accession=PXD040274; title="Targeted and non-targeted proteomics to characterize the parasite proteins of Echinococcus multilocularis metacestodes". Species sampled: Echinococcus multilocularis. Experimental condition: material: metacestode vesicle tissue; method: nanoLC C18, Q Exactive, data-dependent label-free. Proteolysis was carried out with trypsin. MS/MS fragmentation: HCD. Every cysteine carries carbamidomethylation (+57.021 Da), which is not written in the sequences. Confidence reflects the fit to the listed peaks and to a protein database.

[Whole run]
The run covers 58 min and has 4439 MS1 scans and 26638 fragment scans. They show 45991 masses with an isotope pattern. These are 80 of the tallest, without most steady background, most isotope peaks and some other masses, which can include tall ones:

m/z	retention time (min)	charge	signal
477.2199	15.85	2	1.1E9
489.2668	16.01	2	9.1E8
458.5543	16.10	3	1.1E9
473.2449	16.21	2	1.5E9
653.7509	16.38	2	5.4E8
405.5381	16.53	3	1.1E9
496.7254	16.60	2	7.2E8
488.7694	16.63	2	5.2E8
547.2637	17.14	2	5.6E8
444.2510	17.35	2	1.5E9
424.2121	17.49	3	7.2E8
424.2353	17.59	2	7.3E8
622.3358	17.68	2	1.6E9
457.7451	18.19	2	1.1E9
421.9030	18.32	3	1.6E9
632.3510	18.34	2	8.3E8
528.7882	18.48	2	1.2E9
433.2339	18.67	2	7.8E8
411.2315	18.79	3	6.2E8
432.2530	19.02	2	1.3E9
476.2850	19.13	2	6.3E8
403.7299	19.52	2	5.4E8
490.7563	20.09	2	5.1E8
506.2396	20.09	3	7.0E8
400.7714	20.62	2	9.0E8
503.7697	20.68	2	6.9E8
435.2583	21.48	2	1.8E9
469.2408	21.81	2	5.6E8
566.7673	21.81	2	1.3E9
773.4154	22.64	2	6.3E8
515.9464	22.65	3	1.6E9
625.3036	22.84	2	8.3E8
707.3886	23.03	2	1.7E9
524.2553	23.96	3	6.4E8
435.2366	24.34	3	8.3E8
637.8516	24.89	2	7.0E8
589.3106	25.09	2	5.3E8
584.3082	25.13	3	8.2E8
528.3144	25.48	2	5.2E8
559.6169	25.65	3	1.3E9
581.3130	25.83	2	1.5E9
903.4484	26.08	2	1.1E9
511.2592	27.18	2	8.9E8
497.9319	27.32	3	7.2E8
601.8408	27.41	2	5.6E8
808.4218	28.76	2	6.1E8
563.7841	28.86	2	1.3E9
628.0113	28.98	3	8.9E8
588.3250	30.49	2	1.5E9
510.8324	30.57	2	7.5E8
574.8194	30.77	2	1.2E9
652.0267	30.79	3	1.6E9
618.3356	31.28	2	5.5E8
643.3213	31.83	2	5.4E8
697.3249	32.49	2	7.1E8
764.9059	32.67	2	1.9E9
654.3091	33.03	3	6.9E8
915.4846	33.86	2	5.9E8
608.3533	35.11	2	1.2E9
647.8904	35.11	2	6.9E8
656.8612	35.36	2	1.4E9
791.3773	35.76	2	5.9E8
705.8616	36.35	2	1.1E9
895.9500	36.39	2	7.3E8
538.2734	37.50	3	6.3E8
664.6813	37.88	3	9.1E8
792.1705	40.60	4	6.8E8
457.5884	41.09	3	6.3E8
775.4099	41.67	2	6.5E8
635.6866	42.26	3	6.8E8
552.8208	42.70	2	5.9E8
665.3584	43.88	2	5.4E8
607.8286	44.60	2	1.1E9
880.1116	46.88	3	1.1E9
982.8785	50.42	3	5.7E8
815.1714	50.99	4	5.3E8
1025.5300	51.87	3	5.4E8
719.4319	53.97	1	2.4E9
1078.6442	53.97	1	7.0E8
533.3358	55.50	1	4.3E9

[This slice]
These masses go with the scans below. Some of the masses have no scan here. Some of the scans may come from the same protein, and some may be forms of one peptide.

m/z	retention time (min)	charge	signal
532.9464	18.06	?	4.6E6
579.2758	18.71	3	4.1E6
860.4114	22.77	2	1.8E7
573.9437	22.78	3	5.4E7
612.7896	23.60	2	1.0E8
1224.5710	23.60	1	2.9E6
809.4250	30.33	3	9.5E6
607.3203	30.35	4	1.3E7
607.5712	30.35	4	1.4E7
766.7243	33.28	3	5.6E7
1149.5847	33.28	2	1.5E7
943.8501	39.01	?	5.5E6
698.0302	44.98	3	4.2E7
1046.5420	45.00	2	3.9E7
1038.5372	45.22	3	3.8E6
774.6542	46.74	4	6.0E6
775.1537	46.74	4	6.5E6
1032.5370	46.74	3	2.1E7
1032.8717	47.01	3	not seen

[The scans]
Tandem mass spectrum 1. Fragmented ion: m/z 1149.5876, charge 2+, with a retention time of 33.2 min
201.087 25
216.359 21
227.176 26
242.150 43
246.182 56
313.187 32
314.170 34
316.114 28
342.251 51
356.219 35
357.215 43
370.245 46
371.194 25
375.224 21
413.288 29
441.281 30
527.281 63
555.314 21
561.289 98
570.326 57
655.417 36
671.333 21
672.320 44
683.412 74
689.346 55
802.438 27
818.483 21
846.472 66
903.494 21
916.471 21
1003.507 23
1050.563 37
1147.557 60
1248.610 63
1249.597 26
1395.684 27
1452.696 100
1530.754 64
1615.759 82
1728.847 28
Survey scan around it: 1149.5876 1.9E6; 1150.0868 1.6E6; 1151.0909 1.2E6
Marked peaks: y2 (246.182), y3 (375.224), y5 (561.289), y6 (689.346), y7 (802.438), y8 (916.471), y9 (1003.507), y11 (1147.557), y12 (1248.610), y13 (1395.684), y14 (1452.696), y15 (1615.759), y16 (1728.847), b4 (370.245), b5 (441.281), b6 (570.326), b7 (683.412), b8 (846.472), b9 (903.494), b10 (1050.563), y3-H2O (357.215), y6-H2O (671.333), y6-NH3 (672.320), a4 (342.251), a5 (413.288), a7 (655.417), a8 (818.483), int. AE (201.087), int. IQ (242.150), int. AGIA (313.187), int. IAE (314.170), int. GEE (316.114), int. GIAE (371.194)
Call: KAGIAELYGFTGSSNIQGEEVK (confidence 0.99)

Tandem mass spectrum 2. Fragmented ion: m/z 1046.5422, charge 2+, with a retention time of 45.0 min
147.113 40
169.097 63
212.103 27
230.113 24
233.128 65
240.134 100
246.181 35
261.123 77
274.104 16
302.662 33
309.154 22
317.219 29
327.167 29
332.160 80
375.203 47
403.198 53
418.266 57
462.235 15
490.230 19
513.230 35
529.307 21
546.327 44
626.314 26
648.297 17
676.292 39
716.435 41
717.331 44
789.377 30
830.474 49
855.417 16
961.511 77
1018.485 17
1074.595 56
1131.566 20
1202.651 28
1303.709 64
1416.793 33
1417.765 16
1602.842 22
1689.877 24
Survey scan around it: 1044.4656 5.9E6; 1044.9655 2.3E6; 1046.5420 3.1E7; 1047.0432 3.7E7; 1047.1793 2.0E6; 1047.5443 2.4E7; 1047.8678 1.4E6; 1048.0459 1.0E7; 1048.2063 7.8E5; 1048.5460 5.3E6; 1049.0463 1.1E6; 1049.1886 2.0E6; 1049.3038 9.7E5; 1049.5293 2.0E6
Marked peaks: y1 (147.113), y2 (246.181), y3 (317.219), y4 (418.266), y5 (546.327), y7 (716.435), y8 (830.474), y9 (961.511), y10 (1074.595), y11 (1202.651), y12 (1303.709), y13 (1416.793), y15 (1602.842), y16 (1689.877), b2 (261.123), b3 (332.160), b4 (403.198), b5 (490.230), b7 (676.292), b8 (789.377), b10 (1018.485), b11 (1131.566), a2 (233.128), a4 (375.203), a5 (462.235), a7 (648.297), int. PA (169.097), int. TQ-H2O (212.103), int. TQ (230.113), int. PAA (240.134), int. SGE (274.104), int. PAAS (327.167), int. PAASGE (513.230)
Call: YPAASGELTQLMNGIQTAVK (confidence 0.99)

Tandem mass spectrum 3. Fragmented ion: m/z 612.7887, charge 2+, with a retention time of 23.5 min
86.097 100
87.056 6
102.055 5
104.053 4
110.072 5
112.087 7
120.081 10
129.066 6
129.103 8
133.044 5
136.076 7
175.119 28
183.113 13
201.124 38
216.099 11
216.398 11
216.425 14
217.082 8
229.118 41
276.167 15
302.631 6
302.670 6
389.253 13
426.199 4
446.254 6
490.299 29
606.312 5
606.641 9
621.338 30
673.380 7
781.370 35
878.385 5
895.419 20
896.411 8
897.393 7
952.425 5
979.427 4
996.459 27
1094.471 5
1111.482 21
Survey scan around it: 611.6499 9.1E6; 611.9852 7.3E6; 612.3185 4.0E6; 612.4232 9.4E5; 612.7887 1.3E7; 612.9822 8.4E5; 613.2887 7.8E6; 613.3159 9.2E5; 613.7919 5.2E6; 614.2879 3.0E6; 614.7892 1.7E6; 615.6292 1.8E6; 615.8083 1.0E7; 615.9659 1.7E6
Marked peaks: y1 (175.119), y2 (276.167), y3 (389.253), y4 (490.299), y5 (621.338), y6 (781.370), y7 (895.419), y8 (996.459), y9 (1111.482), b2 (229.118), y7-NH3 (878.385), y8-NH3 (979.427), b4-H2O (426.199), a2 (201.124), int. TN (216.099), int. DT (217.082), L/I immonium (86.097), N immonium (87.056), M immonium (104.053), R-NH3 immonium (112.087), C(cam) immonium (133.044)
Call: IDTNCMTLTR (confidence 0.99)

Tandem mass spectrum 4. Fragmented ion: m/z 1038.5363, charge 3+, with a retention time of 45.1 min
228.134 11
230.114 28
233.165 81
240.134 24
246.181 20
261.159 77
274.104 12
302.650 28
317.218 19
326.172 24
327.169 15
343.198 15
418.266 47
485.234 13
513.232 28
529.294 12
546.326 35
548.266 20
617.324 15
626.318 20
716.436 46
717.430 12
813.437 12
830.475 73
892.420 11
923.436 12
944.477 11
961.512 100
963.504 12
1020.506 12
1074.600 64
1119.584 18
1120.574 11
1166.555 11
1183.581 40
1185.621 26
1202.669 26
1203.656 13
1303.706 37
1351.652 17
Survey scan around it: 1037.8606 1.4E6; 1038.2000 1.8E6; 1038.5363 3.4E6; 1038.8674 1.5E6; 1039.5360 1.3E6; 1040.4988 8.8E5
Marked peaks: y2 (246.181), y3 (317.218), y4 (418.266), y5 (546.326), y7 (716.436), y8 (830.475), y9 (961.512), y10 (1074.600), y11 (1202.669), y12 (1303.706), b2 (261.159), b5 (617.324), b7 (892.420), b9 (1183.581), y5-NH3 (529.294), y8-NH3 (813.437), y9-NH3 (944.477), y11-NH3 (1185.621), b9-CH4SO (1119.584), b9-NH3 (1166.555), a2 (233.165), int. IN (228.134), int. TQ (230.114), int. PAA (240.134), int. SGE (274.104), int. PAAS (327.169), int. LTQ (343.198), int. INEQ (485.234), int. PAASGE (513.232)
Call: FIINEQM[Oxidation]KYPAASGELTQLMNGIQTAVK isolated at M+2 (confidence 0.99)

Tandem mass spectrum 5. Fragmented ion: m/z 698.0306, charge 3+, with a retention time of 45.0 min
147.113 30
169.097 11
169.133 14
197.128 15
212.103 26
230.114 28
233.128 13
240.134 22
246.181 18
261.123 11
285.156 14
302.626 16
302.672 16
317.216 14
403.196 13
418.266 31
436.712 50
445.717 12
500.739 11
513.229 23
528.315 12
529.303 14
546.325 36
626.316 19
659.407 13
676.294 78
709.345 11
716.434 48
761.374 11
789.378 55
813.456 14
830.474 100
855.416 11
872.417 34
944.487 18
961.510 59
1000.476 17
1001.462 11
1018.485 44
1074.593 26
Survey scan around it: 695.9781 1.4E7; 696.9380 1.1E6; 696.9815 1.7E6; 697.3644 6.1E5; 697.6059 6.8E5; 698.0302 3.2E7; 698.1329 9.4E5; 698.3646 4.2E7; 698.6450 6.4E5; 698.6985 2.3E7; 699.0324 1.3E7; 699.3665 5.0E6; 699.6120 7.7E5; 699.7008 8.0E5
The same neutral mass as scan 2, at another charge and at about the same time. The peaks in common include that scan's y2, y3, y4, y5, y7, y8, y9 and y10.
Marked peaks: y1 (147.113), y2 (246.181), y3 (317.216), y4 (418.266), y5 (546.325), y6 (659.407), y7 (716.434), y8 (830.474), y9 (961.510), y10 (1074.593), b2 (261.123), b4 (403.196), b7 (676.294), b8 (789.378), b10 (1018.485), y5-H2O (528.315), y5-NH3 (529.303), y9-NH3 (944.487), b9-H2O (872.417), b10-H2O (1000.476), b10-NH3 (1001.462), a2 (233.128), int. PA (169.097), int. TQ-H2O (212.103), int. TQ (230.114), int. PAA (240.134), int. NGI (285.156), int. PAASGE (513.229)
Call: YPAASGELTQLMNGIQTAVK (confidence 0.99)

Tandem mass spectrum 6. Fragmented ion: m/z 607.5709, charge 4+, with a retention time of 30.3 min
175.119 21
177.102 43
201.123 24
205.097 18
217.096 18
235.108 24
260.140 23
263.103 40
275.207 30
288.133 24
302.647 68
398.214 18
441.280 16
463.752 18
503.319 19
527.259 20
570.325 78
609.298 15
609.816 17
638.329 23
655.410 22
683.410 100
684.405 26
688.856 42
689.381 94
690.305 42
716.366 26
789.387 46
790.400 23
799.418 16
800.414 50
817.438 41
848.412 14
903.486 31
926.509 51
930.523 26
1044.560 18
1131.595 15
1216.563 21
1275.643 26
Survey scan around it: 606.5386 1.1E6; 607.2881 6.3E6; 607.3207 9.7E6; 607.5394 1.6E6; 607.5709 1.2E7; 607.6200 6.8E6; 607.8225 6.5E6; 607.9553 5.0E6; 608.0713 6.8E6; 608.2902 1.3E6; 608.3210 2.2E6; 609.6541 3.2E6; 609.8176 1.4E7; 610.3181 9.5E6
Marked peaks: y2 (275.207), y4 (503.319), y6 (689.381), y7 (817.438), y8 (930.523), y9 (1044.560), y10 (1131.595), y11 2+ (609.816), y12 (1275.643), y12 2+ (638.329), y13 2+ (688.856), b5 (441.280), b6 (570.325), b7 (683.410), b9 (903.486), y7-H2O (799.418), y7-NH3 (800.414), a7 (655.410), int. GF-CO (177.102), int. GF (205.097)
Call: KAGIAELYGFTGSSNIQGEEVKK isolated at M+1 (confidence 0.99)

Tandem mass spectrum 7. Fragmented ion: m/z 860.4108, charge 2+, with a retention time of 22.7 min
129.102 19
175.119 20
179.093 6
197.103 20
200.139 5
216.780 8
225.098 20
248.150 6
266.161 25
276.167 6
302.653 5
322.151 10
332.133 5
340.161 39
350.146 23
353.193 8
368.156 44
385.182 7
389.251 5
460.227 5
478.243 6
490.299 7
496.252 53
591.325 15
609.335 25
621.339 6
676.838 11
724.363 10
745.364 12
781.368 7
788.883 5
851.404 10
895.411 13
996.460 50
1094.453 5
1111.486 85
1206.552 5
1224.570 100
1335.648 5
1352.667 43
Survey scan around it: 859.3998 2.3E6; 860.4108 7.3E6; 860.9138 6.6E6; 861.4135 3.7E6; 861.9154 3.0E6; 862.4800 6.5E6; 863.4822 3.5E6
Against scan 3, this peptide measures about 495.24 Da heavier. Shared peaks include that scan's y2, y3, y4, y5, y6, y7, y8 and y9. Shifted by that mass: scan 3's b2 to 724.363 (b6 here).
Marked peaks: y1 (175.119), y2 (276.167), y3 (389.251), y4 (490.299), y5 (621.339), y6 (781.368), y7 (895.411), y8 (996.460), y9 (1111.486), y10 (1224.570), y11 (1352.667), y11 2+ (676.838), y12 2+ (745.364), y13 2+ (788.883), b3 (368.156), b4 (496.252), b5 (609.335), b6 (724.363), y9-NH3 (1094.453), y10-H2O (1206.552), y11-NH3 (1335.648), b3-H2O (350.146), b4-H2O (478.243), b5-H2O (591.325), a3 (340.161), precursor-H2O 2+ (851.404), int. SH-CO (197.103), int. SH (225.098), int. HK (266.161), int. SHK (353.193)
Call: [Acetyl]-TSHKIDTNCMTLTR (confidence 0.99)

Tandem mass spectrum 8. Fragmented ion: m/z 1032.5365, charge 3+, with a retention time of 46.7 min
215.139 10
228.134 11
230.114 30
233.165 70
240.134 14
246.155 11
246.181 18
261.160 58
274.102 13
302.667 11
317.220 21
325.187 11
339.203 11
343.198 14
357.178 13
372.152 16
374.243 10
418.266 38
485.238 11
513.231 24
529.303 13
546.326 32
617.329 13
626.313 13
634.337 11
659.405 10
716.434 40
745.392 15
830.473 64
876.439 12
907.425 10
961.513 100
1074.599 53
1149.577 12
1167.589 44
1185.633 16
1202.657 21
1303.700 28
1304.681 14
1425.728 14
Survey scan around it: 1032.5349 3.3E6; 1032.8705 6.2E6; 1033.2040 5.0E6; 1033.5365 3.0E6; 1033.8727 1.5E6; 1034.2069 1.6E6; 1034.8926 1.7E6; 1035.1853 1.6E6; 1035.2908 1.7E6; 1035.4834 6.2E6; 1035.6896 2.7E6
Against scan 5, the neutral mass is about 1003.52 Da heavier. Recurring here: that scan's y3, y4, y5, y6, y7, y8, y9 and y10.
Marked peaks: y2 (246.181), y3 (317.220), y4 (418.266), y5 (546.326), y6 (659.405), y7 (716.434), y8 (830.473), y9 (961.513), y10 (1074.599), y11 (1202.657), y12 (1303.700), b2 (261.160), b3 (374.243), b5 (617.329), b6 (745.392), b7 (876.439), b9 (1167.589), b26 2+ (1425.728), y5-NH3 (529.303), y11-NH3 (1185.633), b9-H2O (1149.577), a2 (233.165), int. LT (215.139), int. IN (228.134), int. TQ (230.114), int. PAA (240.134), int. SGE (274.102), int. LTQ-H2O (325.187), int. LTQ (343.198), int. INE (357.178), int. NEQ (372.152), int. INEQ (485.238), int. PAASGE (513.231)
Call: FIINEQMKYPAASGELTQLMNGIQTAVK (confidence 0.99)

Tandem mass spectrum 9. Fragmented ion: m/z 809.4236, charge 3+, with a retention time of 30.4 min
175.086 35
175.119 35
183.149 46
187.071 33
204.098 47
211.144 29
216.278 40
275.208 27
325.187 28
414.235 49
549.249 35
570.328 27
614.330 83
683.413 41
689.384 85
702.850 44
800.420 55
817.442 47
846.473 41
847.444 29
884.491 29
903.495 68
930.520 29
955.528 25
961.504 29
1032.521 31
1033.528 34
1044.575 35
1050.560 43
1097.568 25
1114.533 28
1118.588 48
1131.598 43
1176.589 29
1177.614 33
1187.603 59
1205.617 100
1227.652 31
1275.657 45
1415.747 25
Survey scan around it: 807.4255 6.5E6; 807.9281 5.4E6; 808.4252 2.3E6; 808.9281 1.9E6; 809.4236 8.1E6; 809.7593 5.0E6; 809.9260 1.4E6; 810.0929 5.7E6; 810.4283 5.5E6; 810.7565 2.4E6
Compared with scan 1, the neutral mass is about 128.09 Da heavier. Shared peaks include scan 1's b6, b7, b8, b9 and b10. Shifted by that mass: scan 1's y5 to 689.384 (y6 here), y6 to 817.442 (y7 here), y7 to 930.520 (y8 here), y8 to 1044.575 (y9 here), y9 to 1131.598 (y10 here).
Marked peaks: y2 (275.208), y6 (689.384), y7 (817.442), y8 (930.520), y9 (1044.575), y10 (1131.598), y12 (1275.657), b6 (570.328), b7 (683.413), b8 (846.473), b9 (903.495), b10 (1050.560), y7-NH3 (800.420), b10-NH3 (1033.528)
Call: KAGIAELYGFTGSSNIQGEEVKK (confidence 0.99)

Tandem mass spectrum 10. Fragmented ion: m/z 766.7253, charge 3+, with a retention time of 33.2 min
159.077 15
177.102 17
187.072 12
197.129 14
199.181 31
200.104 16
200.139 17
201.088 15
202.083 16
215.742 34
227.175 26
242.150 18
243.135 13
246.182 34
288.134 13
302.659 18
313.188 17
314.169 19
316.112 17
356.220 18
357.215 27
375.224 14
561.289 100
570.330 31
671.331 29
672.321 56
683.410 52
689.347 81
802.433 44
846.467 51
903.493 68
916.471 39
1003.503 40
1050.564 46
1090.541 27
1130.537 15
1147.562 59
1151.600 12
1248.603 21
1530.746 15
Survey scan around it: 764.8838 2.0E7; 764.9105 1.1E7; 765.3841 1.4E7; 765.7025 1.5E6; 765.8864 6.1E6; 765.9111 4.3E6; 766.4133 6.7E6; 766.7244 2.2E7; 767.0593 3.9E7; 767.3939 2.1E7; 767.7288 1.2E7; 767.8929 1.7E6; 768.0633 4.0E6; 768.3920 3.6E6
The same neutral mass as scan 1, in a different charge state and at about the same time. Shared peaks include scan 1's y3, y5, y6, y7, y8, y9, y11 and y12.
Marked peaks: y2 (246.182), y3 (375.224), y5 (561.289), y6 (689.347), y7 (802.433), y8 (916.471), y9 (1003.503), y10 (1090.541), y11 (1147.562), y12 (1248.603), b2 (200.139), b6 (570.330), b7 (683.410), b8 (846.467), b9 (903.493), b10 (1050.564), b11 (1151.600), y3-H2O (357.215), y6-H2O (671.331), y6-NH3 (672.321), y11-NH3 (1130.537), int. TG (159.077), int. GE (187.072), int. AE (201.088), int. SN (202.083), int. IQ (242.150), int. EL (243.135), int. AGIA (313.188), int. IAE (314.169), int. GEE (316.112)
Call: KAGIAELYGFTGSSNIQGEEVK (confidence 0.99)

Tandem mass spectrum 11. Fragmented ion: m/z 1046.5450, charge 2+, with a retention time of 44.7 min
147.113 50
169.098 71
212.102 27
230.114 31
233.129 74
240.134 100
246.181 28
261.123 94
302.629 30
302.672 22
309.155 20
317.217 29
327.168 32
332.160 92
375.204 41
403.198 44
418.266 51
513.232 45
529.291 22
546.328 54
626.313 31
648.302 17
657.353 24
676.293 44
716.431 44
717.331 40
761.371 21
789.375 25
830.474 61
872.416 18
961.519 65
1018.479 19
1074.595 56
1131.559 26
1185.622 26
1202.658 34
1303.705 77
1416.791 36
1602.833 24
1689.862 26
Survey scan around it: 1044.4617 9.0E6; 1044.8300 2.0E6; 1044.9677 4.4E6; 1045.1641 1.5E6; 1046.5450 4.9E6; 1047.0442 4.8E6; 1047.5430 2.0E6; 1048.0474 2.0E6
Same neutral mass as scan 5, in a different charge state and at about the same time. The peaks in common include that scan's y2, y3, y4, y5, y7, y8, y9 and y10.
Marked peaks: y1 (147.113), y2 (246.181), y3 (317.217), y4 (418.266), y5 (546.328), y7 (716.431), y8 (830.474), y9 (961.519), y10 (1074.595), y11 (1202.658), y12 (1303.705), y13 (1416.791), y15 (1602.833), y16 (1689.862), b2 (261.123), b3 (332.160), b4 (403.198), b7 (676.293), b8 (789.375), b10 (1018.479), b11 (1131.559), y5-NH3 (529.291), y11-NH3 (1185.622), b9-H2O (872.416), a2 (233.129), a4 (375.204), a7 (648.302), int. PA (169.098), int. TQ-H2O (212.102), int. TQ (230.114), int. PAA (240.134), int. PAAS (327.168), int. PAASGE (513.232)
Call: YPAASGELTQLMNGIQTAVK (confidence 0.99)

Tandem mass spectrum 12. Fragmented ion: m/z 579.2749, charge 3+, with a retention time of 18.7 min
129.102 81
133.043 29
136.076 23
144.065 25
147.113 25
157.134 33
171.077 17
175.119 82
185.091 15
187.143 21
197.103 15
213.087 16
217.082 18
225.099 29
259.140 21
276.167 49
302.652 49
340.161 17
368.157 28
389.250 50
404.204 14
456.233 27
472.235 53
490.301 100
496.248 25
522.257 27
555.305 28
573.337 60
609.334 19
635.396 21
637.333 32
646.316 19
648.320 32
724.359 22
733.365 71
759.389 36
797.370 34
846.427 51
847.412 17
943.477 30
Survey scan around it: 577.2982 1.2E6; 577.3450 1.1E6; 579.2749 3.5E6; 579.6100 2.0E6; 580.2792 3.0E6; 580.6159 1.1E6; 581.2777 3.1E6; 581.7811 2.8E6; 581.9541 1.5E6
Relative to scan 7, the neutral mass is about 16.00 Da heavier. Recurring here: that scan's b3, b4, b5, b6, y1, y2, y3 and y4. Moved by the same mass: scan 7's y5 to 637.333, y6 to 797.370.
Marked peaks: y1 (175.119), y2 (276.167), y3 (389.250), y4 (490.301), y5 (637.333), y6 (797.370), b1 (144.065), b3 (368.157), b4 (496.248), b5 (609.334), b6 (724.359), y2-NH3 (259.140), y5-CH4SO (573.337), y6-CH4SO (733.365), y7-CH4SO (847.412), b2-H2O (213.087), b7-H2O 2+ (404.204), a3 (340.161), C(cam) immonium (133.043)
Call: [Acetyl]-TSHKIDTNCM[Oxidation]TLTR (confidence 0.99)

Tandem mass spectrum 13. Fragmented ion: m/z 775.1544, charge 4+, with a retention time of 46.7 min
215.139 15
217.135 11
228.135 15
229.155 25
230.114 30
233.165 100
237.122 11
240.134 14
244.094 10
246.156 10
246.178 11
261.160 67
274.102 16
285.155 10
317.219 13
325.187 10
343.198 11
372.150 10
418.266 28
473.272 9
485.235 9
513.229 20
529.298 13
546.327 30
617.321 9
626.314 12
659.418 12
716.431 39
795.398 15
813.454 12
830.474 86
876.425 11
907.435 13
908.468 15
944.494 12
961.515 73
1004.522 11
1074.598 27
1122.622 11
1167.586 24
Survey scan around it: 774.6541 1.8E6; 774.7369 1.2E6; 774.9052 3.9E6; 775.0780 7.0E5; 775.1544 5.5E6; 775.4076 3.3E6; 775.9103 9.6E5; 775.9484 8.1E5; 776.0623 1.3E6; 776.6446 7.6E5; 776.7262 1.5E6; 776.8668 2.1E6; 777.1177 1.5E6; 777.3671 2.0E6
Marked peaks: y3 (317.219), y4 (418.266), y5 (546.327), y7 (716.431), y8 (830.474), y9 (961.515), y10 (1074.598), b2 (261.160), b7 (876.425), b8 (1004.522), b9 (1167.586), y2-NH3 (229.155), y5-NH3 (529.298), y8-NH3 (813.454), y9-NH3 (944.494), a2 (233.165), int. LT (215.139), int. IN (228.135), int. TQ (230.114), int. PAA (240.134), int. NE (244.094), int. SGE (274.102), int. NGI (285.155), int. LTQ-H2O (325.187), int. LTQ (343.198), int. NEQ (372.150), int. INEQ (485.235), int. PAASGE (513.229)
Call: FIINEQMKYPAASGELTQLMNGIQTAVK isolated at M+2 (confidence 0.98)

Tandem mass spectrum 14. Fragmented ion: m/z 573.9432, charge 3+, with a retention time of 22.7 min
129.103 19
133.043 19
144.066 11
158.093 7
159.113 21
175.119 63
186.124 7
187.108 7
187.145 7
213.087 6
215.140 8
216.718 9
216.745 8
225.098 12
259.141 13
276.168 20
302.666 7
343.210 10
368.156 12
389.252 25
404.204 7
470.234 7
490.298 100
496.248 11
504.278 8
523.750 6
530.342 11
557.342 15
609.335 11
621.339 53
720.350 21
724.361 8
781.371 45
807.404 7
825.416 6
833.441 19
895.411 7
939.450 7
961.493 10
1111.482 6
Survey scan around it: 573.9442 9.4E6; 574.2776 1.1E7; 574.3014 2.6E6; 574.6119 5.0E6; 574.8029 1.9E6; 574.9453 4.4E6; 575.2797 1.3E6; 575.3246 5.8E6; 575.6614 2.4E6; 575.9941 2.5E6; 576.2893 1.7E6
Same neutral mass as scan 7, at another charge and at about the same time. Shared peaks include that scan's y1, y2, y3, y4, y5, y6, y7 and y9.
Marked peaks: y1 (175.119), y2 (276.168), y3 (389.252), y4 (490.298), y5 (621.339), y6 (781.371), y7 (895.411), y9 (1111.482), b1 (144.066), b3 (368.156), b4 (496.248), b5 (609.335), b6 (724.361), b7 (825.416), b8 (939.450), b8 2+ (470.234), y1-NH3 (158.093), y2-NH3 (259.141), y3-H2O 2+ (186.124), b2-H2O (213.087), b7-H2O (807.404), b7-H2O 2+ (404.204), int. TL-CO (187.145), int. TL (215.140), int. SH (225.098), C(cam) immonium (133.043)
Call: [Acetyl]-TSHKIDTNCMTLTR (confidence 0.99)

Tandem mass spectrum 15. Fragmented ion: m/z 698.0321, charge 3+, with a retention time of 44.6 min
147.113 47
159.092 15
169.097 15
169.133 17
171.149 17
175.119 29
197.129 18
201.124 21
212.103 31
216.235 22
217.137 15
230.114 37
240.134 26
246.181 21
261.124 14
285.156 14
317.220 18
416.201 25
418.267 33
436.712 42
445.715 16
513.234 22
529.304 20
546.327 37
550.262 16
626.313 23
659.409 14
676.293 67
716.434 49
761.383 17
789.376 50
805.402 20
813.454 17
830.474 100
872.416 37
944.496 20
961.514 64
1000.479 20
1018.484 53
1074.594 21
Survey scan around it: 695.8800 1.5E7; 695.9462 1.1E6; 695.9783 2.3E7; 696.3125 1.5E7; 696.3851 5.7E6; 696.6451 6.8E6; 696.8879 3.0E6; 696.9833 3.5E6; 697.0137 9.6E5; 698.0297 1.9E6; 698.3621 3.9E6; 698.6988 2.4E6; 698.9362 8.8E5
Same neutral mass as scan 11, in a different charge state and at about the same time. Shared peaks include that scan's y2, y3, y4, y5, y7, y8, y9 and y10.
Marked peaks: y1 (147.113), y2 (246.181), y3 (317.220), y4 (418.267), y5 (546.327), y6 (659.409), y7 (716.434), y8 (830.474), y9 (961.514), y10 (1074.594), b2 (261.124), b7 (676.293), b8 (789.376), b10 (1018.484), y4-NH3 2+ (201.124), y5-NH3 (529.304), y8-NH3 (813.454), y9-NH3 (944.496), b9-H2O (872.416), b10-H2O (1000.479), a8 (761.383), int. PA (169.097), int. TQ-H2O (212.103), int. TQ (230.114), int. PAA (240.134), int. NGI (285.156), int. PAASGE (513.234)
Call: YPAASGELTQLMNGIQTAVK (confidence 0.99)

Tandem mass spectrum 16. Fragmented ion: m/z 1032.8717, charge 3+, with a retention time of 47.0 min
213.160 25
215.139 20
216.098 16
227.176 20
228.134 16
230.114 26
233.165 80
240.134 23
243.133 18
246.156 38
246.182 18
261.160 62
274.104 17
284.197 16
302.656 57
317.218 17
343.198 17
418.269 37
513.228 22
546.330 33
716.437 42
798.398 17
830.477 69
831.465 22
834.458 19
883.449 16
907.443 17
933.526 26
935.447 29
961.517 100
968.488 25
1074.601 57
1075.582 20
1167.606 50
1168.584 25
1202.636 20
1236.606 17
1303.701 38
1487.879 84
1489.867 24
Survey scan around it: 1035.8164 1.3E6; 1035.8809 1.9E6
Marked peaks: y2 (246.182), y3 (317.218), y4 (418.269), y5 (546.330), y7 (716.437), y8 (830.477), y9 (961.517), y10 (1074.601), y11 (1202.636), y12 (1303.701), b2 (261.160), b9 (1167.606), a2 (233.165), int. LT (215.139), int. ASG (216.098), int. II (227.176), int. IN (228.134), int. TQ (230.114), int. PAA (240.134), int. EL (243.133), int. SGE (274.104), int. LTQ (343.198), int. PAASGE (513.228)
Call: FIINEQMKYPAASGELTQLMNGIQTAVK isolated at M+1 (confidence 0.85)

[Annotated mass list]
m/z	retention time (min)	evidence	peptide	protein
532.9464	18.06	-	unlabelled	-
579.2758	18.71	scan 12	[Acetyl]-TSHKIDTNCM[Oxidation]TLTR	Fructose-1,6-bisphosphatase isozyme 2 (A0A087W2S3)
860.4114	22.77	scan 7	[Acetyl]-TSHKIDTNCMTLTR	Fructose-1,6-bisphosphatase isozyme 2 (A0A087W2S3)
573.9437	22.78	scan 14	[Acetyl]-TSHKIDTNCMTLTR	Fructose-1,6-bisphosphatase isozyme 2 (A0A087W2S3)
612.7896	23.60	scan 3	IDTNCMTLTR	Fructose-1,6-bisphosphatase isozyme 2 (A0A087W2S3)
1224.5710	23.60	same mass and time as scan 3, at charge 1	IDTNCMTLTR	Fructose-1,6-bisphosphatase isozyme 2 (A0A087W2S3)
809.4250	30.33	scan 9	KAGIAELYGFTGSSNIQGEEVKK	Fructose-1,6-bisphosphatase isozyme 2 (A0A087W2S3)
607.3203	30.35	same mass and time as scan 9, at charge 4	KAGIAELYGFTGSSNIQGEEVKK	Fructose-1,6-bisphosphatase isozyme 2 (A0A087W2S3)
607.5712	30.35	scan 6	KAGIAELYGFTGSSNIQGEEVKK isolated at M+1	Fructose-1,6-bisphosphatase isozyme 2 (A0A087W2S3)
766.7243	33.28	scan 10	KAGIAELYGFTGSSNIQGEEVK	Fructose-1,6-bisphosphatase isozyme 2 (A0A087W2S3)
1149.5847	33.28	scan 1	KAGIAELYGFTGSSNIQGEEVK	Fructose-1,6-bisphosphatase isozyme 2 (A0A087W2S3)
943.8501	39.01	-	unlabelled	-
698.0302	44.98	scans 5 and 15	YPAASGELTQLMNGIQTAVK	Fructose-1,6-bisphosphatase isozyme 2 (A0A087W2S3)
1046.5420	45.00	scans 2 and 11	YPAASGELTQLMNGIQTAVK	Fructose-1,6-bisphosphatase isozyme 2 (A0A087W2S3)
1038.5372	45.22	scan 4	FIINEQM[Oxidation]KYPAASGELTQLMNGIQTAVK isolated at M+2	Fructose-1,6-bisphosphatase isozyme 2 (A0A087W2S3)
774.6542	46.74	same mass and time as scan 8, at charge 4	FIINEQMKYPAASGELTQLMNGIQTAVK	Fructose-1,6-bisphosphatase isozyme 2 (A0A087W2S3)
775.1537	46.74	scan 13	FIINEQMKYPAASGELTQLMNGIQTAVK isolated at M+2	Fructose-1,6-bisphosphatase isozyme 2 (A0A087W2S3)
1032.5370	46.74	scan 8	FIINEQMKYPAASGELTQLMNGIQTAVK	Fructose-1,6-bisphosphatase isozyme 2 (A0A087W2S3)
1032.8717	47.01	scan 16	FIINEQMKYPAASGELTQLMNGIQTAVK isolated at M+1	Fructose-1,6-bisphosphatase isozyme 2 (A0A087W2S3)

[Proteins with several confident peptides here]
- Scans 1, 2, 3, 4, 5, 6, 7, 8, 9, 10, 11, 12, 13, 14, 15 and 16: 6 peptides of Fructose-1,6-bisphosphatase isozyme 2 (EmuJ_000261600, A0A087W2S3). These scans cover residues 23-64 and 72-94 of its 366 residues.